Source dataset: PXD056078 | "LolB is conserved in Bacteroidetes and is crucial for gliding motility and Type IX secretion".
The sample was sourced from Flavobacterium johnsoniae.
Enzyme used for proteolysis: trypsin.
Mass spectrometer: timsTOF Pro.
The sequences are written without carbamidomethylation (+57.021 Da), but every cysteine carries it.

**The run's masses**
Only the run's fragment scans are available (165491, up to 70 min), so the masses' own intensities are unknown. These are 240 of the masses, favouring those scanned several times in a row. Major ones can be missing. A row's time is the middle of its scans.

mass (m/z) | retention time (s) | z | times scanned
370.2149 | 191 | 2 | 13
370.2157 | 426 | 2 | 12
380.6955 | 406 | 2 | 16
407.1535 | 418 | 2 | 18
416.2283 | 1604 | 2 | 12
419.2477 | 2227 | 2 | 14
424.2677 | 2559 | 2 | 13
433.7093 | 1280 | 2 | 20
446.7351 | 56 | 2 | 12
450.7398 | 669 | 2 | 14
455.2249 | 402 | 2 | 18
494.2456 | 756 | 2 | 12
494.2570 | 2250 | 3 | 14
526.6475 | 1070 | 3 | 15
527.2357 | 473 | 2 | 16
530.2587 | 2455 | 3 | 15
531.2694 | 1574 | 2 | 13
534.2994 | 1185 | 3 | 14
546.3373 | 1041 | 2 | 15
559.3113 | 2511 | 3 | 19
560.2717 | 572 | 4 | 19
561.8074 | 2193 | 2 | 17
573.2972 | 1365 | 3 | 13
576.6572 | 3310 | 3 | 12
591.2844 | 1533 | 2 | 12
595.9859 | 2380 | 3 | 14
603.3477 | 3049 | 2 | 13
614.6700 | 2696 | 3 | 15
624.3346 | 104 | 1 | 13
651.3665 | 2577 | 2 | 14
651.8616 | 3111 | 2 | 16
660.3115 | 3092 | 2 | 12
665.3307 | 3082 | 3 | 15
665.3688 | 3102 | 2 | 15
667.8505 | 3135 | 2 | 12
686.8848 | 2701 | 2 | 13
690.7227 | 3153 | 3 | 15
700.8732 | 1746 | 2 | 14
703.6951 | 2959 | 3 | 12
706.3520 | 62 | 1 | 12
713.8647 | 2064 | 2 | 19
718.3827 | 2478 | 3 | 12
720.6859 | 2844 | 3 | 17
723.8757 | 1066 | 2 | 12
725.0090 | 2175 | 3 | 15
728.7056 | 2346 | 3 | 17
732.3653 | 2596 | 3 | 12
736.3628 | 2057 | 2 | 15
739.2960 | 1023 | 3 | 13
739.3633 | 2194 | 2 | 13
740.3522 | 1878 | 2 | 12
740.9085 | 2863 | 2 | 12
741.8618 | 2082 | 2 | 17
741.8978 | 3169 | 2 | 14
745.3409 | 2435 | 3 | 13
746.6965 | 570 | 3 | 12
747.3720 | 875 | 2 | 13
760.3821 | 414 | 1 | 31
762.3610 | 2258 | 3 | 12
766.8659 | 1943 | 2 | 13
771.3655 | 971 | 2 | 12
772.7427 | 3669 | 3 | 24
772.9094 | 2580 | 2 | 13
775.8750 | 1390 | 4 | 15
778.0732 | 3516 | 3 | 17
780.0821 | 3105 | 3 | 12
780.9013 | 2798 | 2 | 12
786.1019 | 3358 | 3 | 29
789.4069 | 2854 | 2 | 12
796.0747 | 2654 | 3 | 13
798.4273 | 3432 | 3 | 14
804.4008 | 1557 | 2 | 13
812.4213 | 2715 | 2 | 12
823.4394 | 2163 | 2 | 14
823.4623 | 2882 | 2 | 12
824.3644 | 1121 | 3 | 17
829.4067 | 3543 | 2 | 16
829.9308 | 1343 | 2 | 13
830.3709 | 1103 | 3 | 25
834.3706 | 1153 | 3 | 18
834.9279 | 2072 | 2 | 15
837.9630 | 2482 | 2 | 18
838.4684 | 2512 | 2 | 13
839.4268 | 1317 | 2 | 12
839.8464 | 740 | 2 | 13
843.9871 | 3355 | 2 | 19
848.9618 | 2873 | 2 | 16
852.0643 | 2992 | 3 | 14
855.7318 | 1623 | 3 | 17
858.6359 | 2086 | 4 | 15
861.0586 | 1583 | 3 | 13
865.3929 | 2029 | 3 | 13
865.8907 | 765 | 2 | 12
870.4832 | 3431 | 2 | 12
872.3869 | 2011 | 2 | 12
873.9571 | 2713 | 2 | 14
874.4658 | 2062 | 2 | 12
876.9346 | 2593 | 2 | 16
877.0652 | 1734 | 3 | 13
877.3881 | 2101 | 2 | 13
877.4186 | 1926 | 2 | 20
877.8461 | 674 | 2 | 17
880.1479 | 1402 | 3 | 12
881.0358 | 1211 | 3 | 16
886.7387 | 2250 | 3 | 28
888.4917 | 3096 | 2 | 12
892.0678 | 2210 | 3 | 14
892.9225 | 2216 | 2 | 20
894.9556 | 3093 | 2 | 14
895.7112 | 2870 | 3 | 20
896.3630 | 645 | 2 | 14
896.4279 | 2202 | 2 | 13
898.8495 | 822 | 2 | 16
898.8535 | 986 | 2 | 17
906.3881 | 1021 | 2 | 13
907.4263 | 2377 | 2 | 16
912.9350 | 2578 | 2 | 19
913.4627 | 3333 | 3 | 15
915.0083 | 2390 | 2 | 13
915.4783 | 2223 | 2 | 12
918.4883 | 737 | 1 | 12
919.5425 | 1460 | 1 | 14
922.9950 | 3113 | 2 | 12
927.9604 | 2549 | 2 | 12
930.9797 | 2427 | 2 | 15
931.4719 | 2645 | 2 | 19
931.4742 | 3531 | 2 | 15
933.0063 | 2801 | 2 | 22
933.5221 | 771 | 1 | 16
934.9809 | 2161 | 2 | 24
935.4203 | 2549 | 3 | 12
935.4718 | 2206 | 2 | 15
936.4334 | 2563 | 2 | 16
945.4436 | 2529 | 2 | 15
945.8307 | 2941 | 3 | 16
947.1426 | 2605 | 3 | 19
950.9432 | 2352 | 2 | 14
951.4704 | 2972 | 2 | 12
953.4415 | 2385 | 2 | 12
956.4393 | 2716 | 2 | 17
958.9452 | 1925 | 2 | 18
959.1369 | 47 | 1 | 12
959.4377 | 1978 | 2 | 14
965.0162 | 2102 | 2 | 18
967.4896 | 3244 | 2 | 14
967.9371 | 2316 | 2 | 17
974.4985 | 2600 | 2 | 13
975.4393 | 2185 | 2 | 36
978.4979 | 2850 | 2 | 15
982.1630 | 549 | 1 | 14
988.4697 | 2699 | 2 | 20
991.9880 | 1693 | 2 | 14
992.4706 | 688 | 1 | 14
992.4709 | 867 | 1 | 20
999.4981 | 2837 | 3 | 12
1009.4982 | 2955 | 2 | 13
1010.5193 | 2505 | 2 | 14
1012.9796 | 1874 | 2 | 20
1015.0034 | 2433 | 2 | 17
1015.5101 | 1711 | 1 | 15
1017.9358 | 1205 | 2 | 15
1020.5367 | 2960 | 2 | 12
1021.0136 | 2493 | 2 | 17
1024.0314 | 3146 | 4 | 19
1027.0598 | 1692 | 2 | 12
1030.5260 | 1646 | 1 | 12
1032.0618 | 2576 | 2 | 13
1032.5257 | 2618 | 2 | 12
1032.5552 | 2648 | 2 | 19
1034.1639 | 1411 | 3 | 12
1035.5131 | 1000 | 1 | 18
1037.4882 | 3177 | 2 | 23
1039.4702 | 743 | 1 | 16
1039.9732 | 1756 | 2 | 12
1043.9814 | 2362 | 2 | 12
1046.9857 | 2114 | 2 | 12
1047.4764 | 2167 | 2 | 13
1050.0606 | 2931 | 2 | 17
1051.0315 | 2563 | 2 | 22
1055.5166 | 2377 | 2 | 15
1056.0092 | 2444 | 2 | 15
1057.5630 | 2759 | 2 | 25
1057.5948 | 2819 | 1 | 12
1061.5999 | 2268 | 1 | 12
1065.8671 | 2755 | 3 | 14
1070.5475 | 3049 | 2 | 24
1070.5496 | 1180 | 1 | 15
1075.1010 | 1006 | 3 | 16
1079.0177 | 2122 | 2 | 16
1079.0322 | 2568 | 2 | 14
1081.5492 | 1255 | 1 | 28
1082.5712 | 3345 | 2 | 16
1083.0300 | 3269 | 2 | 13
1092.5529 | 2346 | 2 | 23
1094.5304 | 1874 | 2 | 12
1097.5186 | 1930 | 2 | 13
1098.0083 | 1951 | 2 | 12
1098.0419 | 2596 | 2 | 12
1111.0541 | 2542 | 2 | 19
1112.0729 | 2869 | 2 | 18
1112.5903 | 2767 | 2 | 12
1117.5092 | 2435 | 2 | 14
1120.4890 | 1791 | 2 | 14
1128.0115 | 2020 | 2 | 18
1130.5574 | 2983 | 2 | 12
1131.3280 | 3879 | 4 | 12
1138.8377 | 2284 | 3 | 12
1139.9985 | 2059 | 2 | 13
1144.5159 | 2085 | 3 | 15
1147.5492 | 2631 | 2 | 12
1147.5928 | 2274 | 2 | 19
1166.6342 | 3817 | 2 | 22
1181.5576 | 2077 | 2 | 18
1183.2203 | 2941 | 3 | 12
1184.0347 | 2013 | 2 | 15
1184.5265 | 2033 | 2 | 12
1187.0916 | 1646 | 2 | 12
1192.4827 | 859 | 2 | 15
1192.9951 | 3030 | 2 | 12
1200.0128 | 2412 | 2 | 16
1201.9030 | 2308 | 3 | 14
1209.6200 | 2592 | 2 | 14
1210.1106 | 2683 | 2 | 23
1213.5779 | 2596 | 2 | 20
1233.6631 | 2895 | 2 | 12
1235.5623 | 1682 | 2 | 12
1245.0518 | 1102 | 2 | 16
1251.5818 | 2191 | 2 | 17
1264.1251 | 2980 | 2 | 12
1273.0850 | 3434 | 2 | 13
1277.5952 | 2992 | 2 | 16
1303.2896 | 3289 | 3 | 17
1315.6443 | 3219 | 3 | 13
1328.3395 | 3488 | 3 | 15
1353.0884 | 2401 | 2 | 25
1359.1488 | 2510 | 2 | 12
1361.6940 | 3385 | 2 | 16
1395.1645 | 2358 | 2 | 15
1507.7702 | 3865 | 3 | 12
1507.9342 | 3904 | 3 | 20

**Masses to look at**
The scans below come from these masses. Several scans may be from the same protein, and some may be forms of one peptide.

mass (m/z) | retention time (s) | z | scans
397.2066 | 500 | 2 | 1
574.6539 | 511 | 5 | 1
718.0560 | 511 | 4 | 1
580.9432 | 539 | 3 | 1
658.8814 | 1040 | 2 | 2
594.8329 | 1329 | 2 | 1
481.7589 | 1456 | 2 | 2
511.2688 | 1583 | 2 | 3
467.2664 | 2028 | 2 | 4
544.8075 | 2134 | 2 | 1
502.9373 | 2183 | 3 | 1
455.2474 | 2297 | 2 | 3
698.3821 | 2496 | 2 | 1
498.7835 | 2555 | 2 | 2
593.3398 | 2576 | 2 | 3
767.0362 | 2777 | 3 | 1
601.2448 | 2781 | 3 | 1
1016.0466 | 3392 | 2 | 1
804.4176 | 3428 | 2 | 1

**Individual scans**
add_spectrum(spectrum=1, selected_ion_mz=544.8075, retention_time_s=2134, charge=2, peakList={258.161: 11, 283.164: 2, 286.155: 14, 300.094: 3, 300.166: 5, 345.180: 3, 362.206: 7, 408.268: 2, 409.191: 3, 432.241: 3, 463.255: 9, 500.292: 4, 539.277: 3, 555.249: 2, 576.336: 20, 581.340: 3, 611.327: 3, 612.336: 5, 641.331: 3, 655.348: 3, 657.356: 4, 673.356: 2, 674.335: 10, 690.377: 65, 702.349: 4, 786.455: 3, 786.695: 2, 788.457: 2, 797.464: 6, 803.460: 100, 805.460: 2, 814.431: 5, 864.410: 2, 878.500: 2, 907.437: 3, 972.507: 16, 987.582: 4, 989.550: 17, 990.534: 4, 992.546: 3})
Possible sequences:
1. VWINLTNTK	very strong, 99%
Ions assigned:
- 362.21: y3
- 463.26: y4
- 576.34: y5
- 690.38: y6
- 803.46: y7
- 989.55: y8
- 286.16: b2
- 345.18: y3-NH3
- 673.36: y6-NH3
- 972.51: y8-NH3
- 258.16: a2

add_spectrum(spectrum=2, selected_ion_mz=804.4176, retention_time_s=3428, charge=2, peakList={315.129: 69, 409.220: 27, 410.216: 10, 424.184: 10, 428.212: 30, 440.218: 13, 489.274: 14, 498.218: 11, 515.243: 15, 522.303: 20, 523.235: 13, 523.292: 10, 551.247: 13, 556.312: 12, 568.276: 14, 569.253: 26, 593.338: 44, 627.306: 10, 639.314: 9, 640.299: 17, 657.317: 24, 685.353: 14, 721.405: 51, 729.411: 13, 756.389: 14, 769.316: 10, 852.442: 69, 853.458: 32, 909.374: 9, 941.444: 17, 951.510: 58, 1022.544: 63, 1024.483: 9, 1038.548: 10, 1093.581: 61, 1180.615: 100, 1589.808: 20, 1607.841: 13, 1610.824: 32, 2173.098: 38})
Possible sequences: none found

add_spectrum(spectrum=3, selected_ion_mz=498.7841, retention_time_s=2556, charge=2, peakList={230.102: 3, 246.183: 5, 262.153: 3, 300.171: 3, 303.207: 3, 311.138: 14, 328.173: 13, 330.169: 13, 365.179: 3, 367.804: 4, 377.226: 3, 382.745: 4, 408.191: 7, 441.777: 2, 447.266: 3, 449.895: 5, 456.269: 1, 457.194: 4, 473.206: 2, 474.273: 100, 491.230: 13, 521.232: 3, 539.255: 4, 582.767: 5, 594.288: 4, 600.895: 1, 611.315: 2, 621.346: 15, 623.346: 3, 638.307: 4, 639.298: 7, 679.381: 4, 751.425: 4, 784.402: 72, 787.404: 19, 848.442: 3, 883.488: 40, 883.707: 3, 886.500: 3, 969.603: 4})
Possible sequences:
1. LVYFPMVK	very strong, 99%
Ions assigned:
- 246.18: y2
- 377.23: y3
- 474.27: y4
- 621.35: y5
- 784.40: y6
- 883.49: y7
- 456.27: y4-H2O
- 328.17: internal-PMV
- 408.19: internal-YFP

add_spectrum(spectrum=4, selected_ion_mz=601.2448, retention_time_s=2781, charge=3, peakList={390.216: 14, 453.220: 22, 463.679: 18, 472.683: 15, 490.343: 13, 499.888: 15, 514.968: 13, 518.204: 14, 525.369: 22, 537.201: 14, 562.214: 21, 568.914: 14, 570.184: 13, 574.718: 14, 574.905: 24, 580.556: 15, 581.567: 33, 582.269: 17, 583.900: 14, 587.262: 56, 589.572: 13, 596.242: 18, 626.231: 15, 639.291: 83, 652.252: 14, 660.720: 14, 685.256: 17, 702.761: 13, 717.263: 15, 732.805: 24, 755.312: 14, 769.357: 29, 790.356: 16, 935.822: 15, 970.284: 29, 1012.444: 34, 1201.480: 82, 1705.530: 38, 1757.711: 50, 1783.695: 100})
Possible sequences: unknown

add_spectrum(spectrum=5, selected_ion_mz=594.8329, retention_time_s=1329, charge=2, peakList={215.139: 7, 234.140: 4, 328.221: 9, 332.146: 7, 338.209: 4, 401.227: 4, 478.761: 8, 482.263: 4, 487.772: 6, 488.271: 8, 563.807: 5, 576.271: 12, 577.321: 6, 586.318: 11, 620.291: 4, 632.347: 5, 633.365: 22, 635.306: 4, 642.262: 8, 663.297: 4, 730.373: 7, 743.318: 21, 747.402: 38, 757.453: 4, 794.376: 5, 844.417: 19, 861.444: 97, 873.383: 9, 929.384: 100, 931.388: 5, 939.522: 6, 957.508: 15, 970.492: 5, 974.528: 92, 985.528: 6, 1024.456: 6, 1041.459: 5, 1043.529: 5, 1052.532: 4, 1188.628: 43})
Possible sequences:
1. TILNNGNTITK	strong, 90%
Ions assigned:
- 633.37: y6
- 747.40: y7
- 861.44: y8
- 974.53: y9
- 487.77: y9²⁺
- 215.14: b2
- 328.22: b3
- 730.37: y7-NH3
- 844.42: y8-NH3
- 957.51: y9-NH3
- 478.76: y9-H2O²⁺
- 586.32: parent-NH3²⁺

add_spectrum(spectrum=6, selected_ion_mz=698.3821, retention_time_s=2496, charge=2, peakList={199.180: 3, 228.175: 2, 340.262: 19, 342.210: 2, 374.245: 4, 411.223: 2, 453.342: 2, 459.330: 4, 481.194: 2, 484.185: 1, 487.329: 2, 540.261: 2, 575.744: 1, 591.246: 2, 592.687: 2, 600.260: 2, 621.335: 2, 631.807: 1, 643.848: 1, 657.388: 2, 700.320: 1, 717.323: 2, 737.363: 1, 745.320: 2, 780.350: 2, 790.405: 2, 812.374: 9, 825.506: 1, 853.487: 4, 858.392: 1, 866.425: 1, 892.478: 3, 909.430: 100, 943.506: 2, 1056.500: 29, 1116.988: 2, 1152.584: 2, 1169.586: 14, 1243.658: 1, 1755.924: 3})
Possible sequences:
1. LILFPGSGAETYK	very strong, 99%
Ions assigned:
- 411.22: y3
- 540.26: y4
- 812.37: y8
- 909.43: y9
- 1056.50: y10
- 1169.59: y11
- 340.26: b3
- 487.33: b4
- 199.18: a2
- 459.33: a4
- 374.25: internal-ILF

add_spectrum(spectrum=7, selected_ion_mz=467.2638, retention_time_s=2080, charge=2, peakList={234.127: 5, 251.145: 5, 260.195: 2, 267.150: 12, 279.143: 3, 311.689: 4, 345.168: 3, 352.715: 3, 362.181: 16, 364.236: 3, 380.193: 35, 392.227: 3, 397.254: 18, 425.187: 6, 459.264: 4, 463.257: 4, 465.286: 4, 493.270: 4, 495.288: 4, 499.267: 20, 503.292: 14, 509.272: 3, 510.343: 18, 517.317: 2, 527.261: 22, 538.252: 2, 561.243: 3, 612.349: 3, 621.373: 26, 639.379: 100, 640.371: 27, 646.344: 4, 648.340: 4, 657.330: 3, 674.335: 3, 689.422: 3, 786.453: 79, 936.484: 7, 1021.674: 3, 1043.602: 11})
Possible sequences:
1. FFELHIK	very strong, 99%
Ions assigned:
- 260.20: y2
- 397.25: y3
- 510.34: y4
- 639.38: y5
- 786.45: y6
- 674.34: b5
- 621.37: y5-H2O
- 267.15: a2
- 362.18: internal-ELH-H2O
- 364.24: internal-LHI
- 380.19: internal-ELH
- 527.26: internal-FELH

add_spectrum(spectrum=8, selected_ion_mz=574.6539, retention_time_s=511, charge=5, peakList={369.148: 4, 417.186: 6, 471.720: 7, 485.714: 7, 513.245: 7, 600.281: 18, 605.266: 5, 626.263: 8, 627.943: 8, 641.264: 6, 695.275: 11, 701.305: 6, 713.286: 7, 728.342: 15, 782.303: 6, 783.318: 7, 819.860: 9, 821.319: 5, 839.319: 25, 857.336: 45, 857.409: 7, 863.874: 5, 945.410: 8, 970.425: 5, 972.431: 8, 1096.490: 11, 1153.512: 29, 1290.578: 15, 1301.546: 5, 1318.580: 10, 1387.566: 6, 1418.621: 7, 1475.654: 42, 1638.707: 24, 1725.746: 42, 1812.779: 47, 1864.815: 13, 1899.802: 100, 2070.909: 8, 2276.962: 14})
Possible sequences:
1. SEQHGSSSGLSSSYGQHGSGSHQSSGHGR	very strong, 99%
Ions assigned:
- 513.25: y5
- 600.28: y6
- 728.34: y7
- 1096.49: y11
- 1153.51: y12
- 1290.58: y13
- 1418.62: y14
- 1475.65: y15
- 1638.71: y16
- 819.86: y16²⁺
- 1725.75: y17
- 1812.78: y18
- 1899.80: y19
- 626.26: b6
- 713.29: b7
- 857.34: b9
- 970.43: b10
- 485.71: b10²⁺
- 701.31: y14-NH3²⁺
- 1318.58: y27-NH3²⁺
- 695.28: b7-H2O
- 782.30: b8-H2O
- 839.32: b9-H2O

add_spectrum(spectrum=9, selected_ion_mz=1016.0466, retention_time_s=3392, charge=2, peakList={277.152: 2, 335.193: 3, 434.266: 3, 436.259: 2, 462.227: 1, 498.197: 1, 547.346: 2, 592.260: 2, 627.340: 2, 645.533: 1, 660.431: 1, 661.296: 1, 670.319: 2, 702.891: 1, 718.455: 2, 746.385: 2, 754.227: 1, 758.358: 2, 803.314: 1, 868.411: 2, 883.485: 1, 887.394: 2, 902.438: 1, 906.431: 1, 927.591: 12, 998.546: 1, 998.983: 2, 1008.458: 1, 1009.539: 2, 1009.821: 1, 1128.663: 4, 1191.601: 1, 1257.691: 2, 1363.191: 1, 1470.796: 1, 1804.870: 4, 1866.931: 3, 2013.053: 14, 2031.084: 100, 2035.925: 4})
Possible sequences:
1. NLGLDNFENSPLGLIVTSK	strong, 90%
Ions assigned:
- 335.19: y3
- 434.27: y4
- 547.35: y5
- 660.43: y6
- 927.59: y9
- 1128.66: y11
- 702.89: y13²⁺
- 2031.08: parent

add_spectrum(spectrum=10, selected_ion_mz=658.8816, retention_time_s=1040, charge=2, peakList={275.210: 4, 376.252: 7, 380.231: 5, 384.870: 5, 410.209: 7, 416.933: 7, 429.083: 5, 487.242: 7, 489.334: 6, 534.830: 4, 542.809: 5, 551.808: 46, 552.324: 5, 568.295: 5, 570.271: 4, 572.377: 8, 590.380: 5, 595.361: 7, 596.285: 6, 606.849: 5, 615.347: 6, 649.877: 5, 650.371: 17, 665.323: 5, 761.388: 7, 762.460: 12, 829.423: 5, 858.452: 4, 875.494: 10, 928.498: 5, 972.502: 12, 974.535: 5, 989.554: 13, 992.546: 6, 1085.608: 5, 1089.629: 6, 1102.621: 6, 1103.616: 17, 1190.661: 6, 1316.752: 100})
Relative to scan 5, the neutral mass is about 128.10 Da heavier. Moved by the same mass, divided by the ion's charge: scan 5's y7 to 875.49 (y8 here), y8 to 989.55 (y9 here), y9 to 1102.62 (y10 here), y9²⁺ to 551.81 (y10²⁺ here).
Possible sequences:
1. TILNNGNTITKK	very strong, 99%
Ions assigned:
- 275.21: y2
- 376.25: y3
- 489.33: y4
- 590.38: y5
- 875.49: y8
- 989.55: y9
- 1102.62: y10
- 551.81: y10²⁺
- 572.38: y5-H2O
- 858.45: y8-NH3
- 972.50: y9-NH3
- 1085.61: y10-NH3
- 542.81: y10-H2O²⁺
- 649.88: parent-H2O²⁺
- 650.37: parent-NH3²⁺
- 1316.75: parent

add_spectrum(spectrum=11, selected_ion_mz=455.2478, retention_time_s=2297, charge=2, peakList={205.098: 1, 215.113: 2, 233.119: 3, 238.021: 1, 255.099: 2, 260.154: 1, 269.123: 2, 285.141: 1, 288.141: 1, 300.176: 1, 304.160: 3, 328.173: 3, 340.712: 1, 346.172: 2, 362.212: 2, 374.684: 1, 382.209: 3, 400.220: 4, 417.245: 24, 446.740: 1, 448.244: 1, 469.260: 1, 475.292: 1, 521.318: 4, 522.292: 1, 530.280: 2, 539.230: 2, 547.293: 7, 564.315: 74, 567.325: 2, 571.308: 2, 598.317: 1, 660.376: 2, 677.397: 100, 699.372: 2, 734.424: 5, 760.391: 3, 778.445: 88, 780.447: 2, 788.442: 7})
Possible sequences:
1. MTLFLER	very strong, 99%
Ions assigned:
- 304.16: y2
- 417.25: y3
- 564.32: y4
- 677.40: y5
- 778.45: y6
- 400.22: y3-NH3
- 660.38: y5-NH3
- 205.10: a2
- 475.29: internal-TLFL

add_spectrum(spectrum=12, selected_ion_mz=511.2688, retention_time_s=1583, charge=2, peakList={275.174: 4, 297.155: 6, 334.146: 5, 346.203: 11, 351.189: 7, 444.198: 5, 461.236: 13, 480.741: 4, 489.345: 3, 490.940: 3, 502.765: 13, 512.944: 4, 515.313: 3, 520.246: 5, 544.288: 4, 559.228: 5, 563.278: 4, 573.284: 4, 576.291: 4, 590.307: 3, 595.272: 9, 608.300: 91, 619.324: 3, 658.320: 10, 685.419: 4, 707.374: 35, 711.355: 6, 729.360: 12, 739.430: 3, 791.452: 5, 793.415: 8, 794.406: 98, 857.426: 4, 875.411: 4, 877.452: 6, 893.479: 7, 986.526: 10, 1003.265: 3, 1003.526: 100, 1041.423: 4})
Possible sequences:
1. QVSVFDAAGK	very strong, 99%
Ions assigned:
- 275.17: y3
- 346.20: y4
- 461.24: y5
- 608.30: y6
- 707.37: y7
- 794.41: y8
- 893.48: y9
- 875.41: b9
- 297.16: b3-H2O
- 658.32: b6-H2O
- 729.36: b7-H2O
- 857.43: b9-H2O
- 502.77: parent-NH3²⁺

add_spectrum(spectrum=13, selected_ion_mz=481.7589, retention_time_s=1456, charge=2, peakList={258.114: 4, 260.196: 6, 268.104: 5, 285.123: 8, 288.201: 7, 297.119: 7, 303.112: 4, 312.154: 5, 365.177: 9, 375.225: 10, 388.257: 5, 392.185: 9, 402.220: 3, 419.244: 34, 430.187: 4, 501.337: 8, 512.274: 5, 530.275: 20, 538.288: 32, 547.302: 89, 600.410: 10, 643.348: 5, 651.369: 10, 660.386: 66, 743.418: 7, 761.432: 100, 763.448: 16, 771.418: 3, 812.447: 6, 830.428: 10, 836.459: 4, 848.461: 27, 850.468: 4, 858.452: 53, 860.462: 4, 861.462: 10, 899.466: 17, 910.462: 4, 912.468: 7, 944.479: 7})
Possible sequences:
1. NSTIQMIR	very strong, 99%
Ions assigned:
- 288.20: y2
- 419.24: y3
- 547.30: y4
- 660.39: y5
- 761.43: y6
- 848.46: y7
- 402.22: y3-NH3
- 530.28: y4-NH3
- 743.42: y6-H2O
- 285.12: b3-H2O

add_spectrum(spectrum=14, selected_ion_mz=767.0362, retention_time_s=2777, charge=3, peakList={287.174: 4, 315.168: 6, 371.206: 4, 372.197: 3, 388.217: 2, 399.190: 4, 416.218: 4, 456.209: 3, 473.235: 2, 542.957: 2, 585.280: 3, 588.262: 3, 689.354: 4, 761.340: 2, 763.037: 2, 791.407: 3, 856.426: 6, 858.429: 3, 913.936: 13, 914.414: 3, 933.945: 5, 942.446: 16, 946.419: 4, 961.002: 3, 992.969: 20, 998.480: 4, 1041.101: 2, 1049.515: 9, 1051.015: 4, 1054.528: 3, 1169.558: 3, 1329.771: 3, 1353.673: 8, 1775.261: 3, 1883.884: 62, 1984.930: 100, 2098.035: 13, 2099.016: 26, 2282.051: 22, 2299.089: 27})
Possible sequences:
1. SNITGDMNIAIDHVEGELTNR	strong, 90%
Ions assigned:
- 689.35: y6
- 1054.53: y9
- 1169.56: y10
- 585.28: y10²⁺
- 1353.67: y12
- 856.43: y15²⁺
- 913.94: y16²⁺
- 1883.88: y17
- 942.45: y17²⁺
- 1984.93: y18
- 992.97: y18²⁺
- 2098.04: y19
- 1049.52: y19²⁺
- 315.17: b3
- 416.22: b4
- 473.24: b5
- 588.26: b6
- 946.42: b9
- 372.20: y3-H2O
- 933.95: y17-NH3²⁺
- 399.19: b4-NH3
- 456.21: b5-NH3
- 287.17: a3
- 388.22: a4
- 2299.09: parent

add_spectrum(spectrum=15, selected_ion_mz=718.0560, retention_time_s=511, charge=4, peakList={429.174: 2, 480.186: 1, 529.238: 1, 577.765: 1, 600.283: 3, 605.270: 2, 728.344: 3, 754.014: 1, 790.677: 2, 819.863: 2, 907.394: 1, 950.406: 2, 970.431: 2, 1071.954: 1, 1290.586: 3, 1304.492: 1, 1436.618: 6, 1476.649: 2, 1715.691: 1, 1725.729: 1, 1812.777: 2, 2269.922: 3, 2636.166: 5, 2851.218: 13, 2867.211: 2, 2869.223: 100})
The same neutral mass as scan 8, in a different charge state and at about the same time. Recurring here: that scan's b10, y6, y7, y13, y16²⁺, y17 and y18.
Possible sequences:
1. SEQHGSSSGLSSSYGQHGSGSHQSSGHGR	strong, 90%
Ions assigned:
- 600.28: y6
- 728.34: y7
- 1290.59: y13
- 819.86: y16²⁺
- 1725.73: y17
- 1812.78: y18
- 950.41: y19²⁺
- 429.17: b9²⁺
- 970.43: b10
- 529.24: b11²⁺
- 2269.92: b23
- 2636.17: y27-NH3
- 2869.22: parent

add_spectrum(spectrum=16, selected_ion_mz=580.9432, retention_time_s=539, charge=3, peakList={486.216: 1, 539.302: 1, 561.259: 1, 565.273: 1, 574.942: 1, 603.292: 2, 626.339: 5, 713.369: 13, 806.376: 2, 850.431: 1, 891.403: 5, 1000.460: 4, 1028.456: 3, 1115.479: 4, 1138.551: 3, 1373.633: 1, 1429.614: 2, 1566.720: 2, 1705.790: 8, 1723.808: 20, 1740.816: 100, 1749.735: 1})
Possible sequences:
1. RGPYESGSGHSSGLGHR	strong, 90%
Ions assigned:
- 539.30: y5
- 626.34: y6
- 713.37: y7
- 850.43: y8
- 1138.55: y12
- 603.29: b5
- 891.40: b9
- 1028.46: b10
- 1115.48: b11
- 1566.72: b16
- 561.26: y12-NH3²⁺
- 1000.46: a10
- 574.94: parent-H2O³⁺
- 1740.82: parent

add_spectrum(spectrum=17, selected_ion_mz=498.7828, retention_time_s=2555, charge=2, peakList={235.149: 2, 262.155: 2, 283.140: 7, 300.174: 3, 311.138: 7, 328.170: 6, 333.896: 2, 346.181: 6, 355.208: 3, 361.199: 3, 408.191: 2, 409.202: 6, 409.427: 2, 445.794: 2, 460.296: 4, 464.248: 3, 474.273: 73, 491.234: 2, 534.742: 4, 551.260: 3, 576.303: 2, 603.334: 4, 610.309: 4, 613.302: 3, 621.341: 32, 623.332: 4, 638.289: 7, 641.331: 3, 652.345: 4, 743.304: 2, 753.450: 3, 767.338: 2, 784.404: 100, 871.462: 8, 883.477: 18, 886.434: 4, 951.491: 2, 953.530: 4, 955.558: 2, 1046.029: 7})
The same precursor as scan 3 and at about the same time. The peaks in common include that scan's y4, y5, y6 and y7.
Possible sequences:
1. LVYFPMVK	very strong, 99%
Ions assigned:
- 474.27: y4
- 621.34: y5
- 784.40: y6
- 883.48: y7
- 311.14: internal-YF
- 328.17: internal-PMV
- 408.19: internal-YFP

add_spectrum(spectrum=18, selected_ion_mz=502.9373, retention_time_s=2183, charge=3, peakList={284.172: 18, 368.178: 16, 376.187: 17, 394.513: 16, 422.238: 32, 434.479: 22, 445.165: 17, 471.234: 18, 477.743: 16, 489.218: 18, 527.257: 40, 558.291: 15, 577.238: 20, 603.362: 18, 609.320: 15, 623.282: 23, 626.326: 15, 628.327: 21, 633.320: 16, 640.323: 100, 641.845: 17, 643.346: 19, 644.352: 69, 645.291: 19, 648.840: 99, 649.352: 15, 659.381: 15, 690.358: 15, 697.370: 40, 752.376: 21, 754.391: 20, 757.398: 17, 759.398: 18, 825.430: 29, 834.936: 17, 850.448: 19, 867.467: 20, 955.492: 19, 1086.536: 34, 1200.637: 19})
Possible sequences:
1. IPPLNFGQIENHK	very strong, 99%
Ions assigned:
- 284.17: y2
- 527.26: y4
- 825.43: y7
- 1086.54: y9
- 648.84: y11²⁺
- 697.37: y12²⁺
- 867.47: b8
- 376.19: y6-NH3²⁺
- 477.74: y8-H2O²⁺
- 640.32: y11-NH3²⁺
- 850.45: b8-NH3
- 422.24: internal-PPLN

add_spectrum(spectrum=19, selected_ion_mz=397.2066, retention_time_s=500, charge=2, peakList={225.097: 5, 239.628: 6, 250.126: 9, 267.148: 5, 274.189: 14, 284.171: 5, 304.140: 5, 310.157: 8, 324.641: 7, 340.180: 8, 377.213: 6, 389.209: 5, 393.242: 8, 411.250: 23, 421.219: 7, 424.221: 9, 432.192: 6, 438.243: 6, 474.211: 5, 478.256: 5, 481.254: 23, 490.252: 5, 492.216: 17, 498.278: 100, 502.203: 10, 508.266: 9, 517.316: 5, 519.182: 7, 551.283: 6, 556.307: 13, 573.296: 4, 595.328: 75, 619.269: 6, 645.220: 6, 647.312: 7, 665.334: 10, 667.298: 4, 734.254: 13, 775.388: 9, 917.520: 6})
Possible sequences:
1. [Gln->pyro-Glu]-QSPSHVR	weak, 50%
Ions assigned:
- 274.19: y2
- 411.25: y3
- 498.28: y4
- 595.33: y5
- 481.25: y4-NH3
- 665.33: y6-NH3
- 502.20: b5-H2O
- 225.10: internal-SH
- 421.22: internal-PSHV

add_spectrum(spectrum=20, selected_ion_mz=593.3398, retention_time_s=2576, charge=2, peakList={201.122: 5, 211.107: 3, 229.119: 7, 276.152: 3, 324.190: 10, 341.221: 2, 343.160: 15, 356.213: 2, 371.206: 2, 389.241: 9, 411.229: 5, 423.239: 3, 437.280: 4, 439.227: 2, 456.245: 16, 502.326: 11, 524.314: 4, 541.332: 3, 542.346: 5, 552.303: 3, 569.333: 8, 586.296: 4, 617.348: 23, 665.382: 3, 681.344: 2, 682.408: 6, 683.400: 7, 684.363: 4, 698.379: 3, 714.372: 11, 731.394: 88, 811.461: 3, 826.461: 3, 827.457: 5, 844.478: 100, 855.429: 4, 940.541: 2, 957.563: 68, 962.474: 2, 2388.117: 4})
Possible sequences:
1. EVILNDLLEK	very strong, 99%
Ions assigned:
- 276.15: y2
- 389.24: y3
- 502.33: y4
- 617.35: y5
- 731.39: y6
- 844.48: y7
- 957.56: y8
- 229.12: b2
- 569.33: b5
- 684.36: b6
- 714.37: y6-NH3
- 826.46: y7-H2O
- 827.46: y7-NH3
- 940.54: y8-NH3
- 211.11: b2-H2O
- 324.19: b3-H2O
- 437.28: b4-H2O
- 552.30: b5-NH3
- 201.12: a2
- 541.33: a5
- 341.22: internal-ILN
- 343.16: internal-LND
- 456.25: internal-ILND

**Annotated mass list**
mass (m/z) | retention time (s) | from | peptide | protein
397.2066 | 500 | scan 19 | [Gln->pyro-Glu]-QSPSHVR (uncertain) | HRNR of Homo sapiens, a contaminant, if the peptide is right
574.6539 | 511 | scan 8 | SEQHGSSSGLSSSYGQHGSGSHQSSGHGR | HRNR of Homo sapiens, a contaminant
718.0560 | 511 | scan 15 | SEQHGSSSGLSSSYGQHGSGSHQSSGHGR | HRNR of Homo sapiens, a contaminant
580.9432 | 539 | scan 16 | RGPYESGSGHSSGLGHR | HRNR of Homo sapiens, a contaminant
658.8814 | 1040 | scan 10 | TILNNGNTITKK | T9SS type A sorting domain-containing protein (A5FF99)
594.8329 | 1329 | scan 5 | TILNNGNTITK | T9SS type A sorting domain-containing protein (A5FF99)
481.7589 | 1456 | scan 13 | NSTIQMIR | Uncharacterized protein (A5FFS7)
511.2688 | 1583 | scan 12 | QVSVFDAAGK | T9SS type A sorting domain-containing protein (A5FF99)
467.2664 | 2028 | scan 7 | FFELHIK | Uncharacterized protein (A5FFS7)
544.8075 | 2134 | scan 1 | VWINLTNTK | T9SS type A sorting domain-containing protein (A5FF99)
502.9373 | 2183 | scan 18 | IPPLNFGQIENHK | DUF5703 domain-containing protein (A5FCG1)
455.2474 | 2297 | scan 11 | MTLFLER | Uncharacterized protein (A5FFS7)
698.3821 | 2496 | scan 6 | LILFPGSGAETYK | DUF5703 domain-containing protein (A5FCG1)
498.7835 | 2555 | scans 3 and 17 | LVYFPMVK | DUF5703 domain-containing protein (A5FCG1)
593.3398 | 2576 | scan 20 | EVILNDLLEK | Uncharacterized protein (A5FFS7)
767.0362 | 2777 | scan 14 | SNITGDMNIAIDHVEGELTNR | T9SS type A sorting domain-containing protein (A5FF99)
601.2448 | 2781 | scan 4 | unassigned | -
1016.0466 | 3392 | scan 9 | NLGLDNFENSPLGLIVTSK | T9SS type A sorting domain-containing protein (A5FF99)
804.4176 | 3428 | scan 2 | unassigned | -

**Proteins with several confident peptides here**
- Scans 1, 5, 9, 10, 12 and 14: 6 peptides of T9SS type A sorting domain-containing protein (Fjoh_3108, A5FF99). These scans cover residues 58-66, 131-151, 193-211, 226-235 and 264-275 of its 278 residues.
- Scans 3, 6, 17 and 18: 3 peptides of DUF5703 domain-containing protein (Fjoh_4099, A5FCG1). These scans cover residues 405-412, 542-554 and 596-608 of its 794 residues.
- Scans 7, 11, 13 and 20: 4 peptides of Uncharacterized protein (Fjoh_2926, A5FFS7). These scans cover residues 26-32, 61-67, 122-129 and 145-154 of its 173 residues.
- Scans 8, 15 and 16: 2 peptides of Hornerin (HRNR, Q86YZ3, Homo sapiens), a common contaminant. These scans cover residues 739-767 and 1037-1053 of its 2850 residues. Scan 19 may belong here too.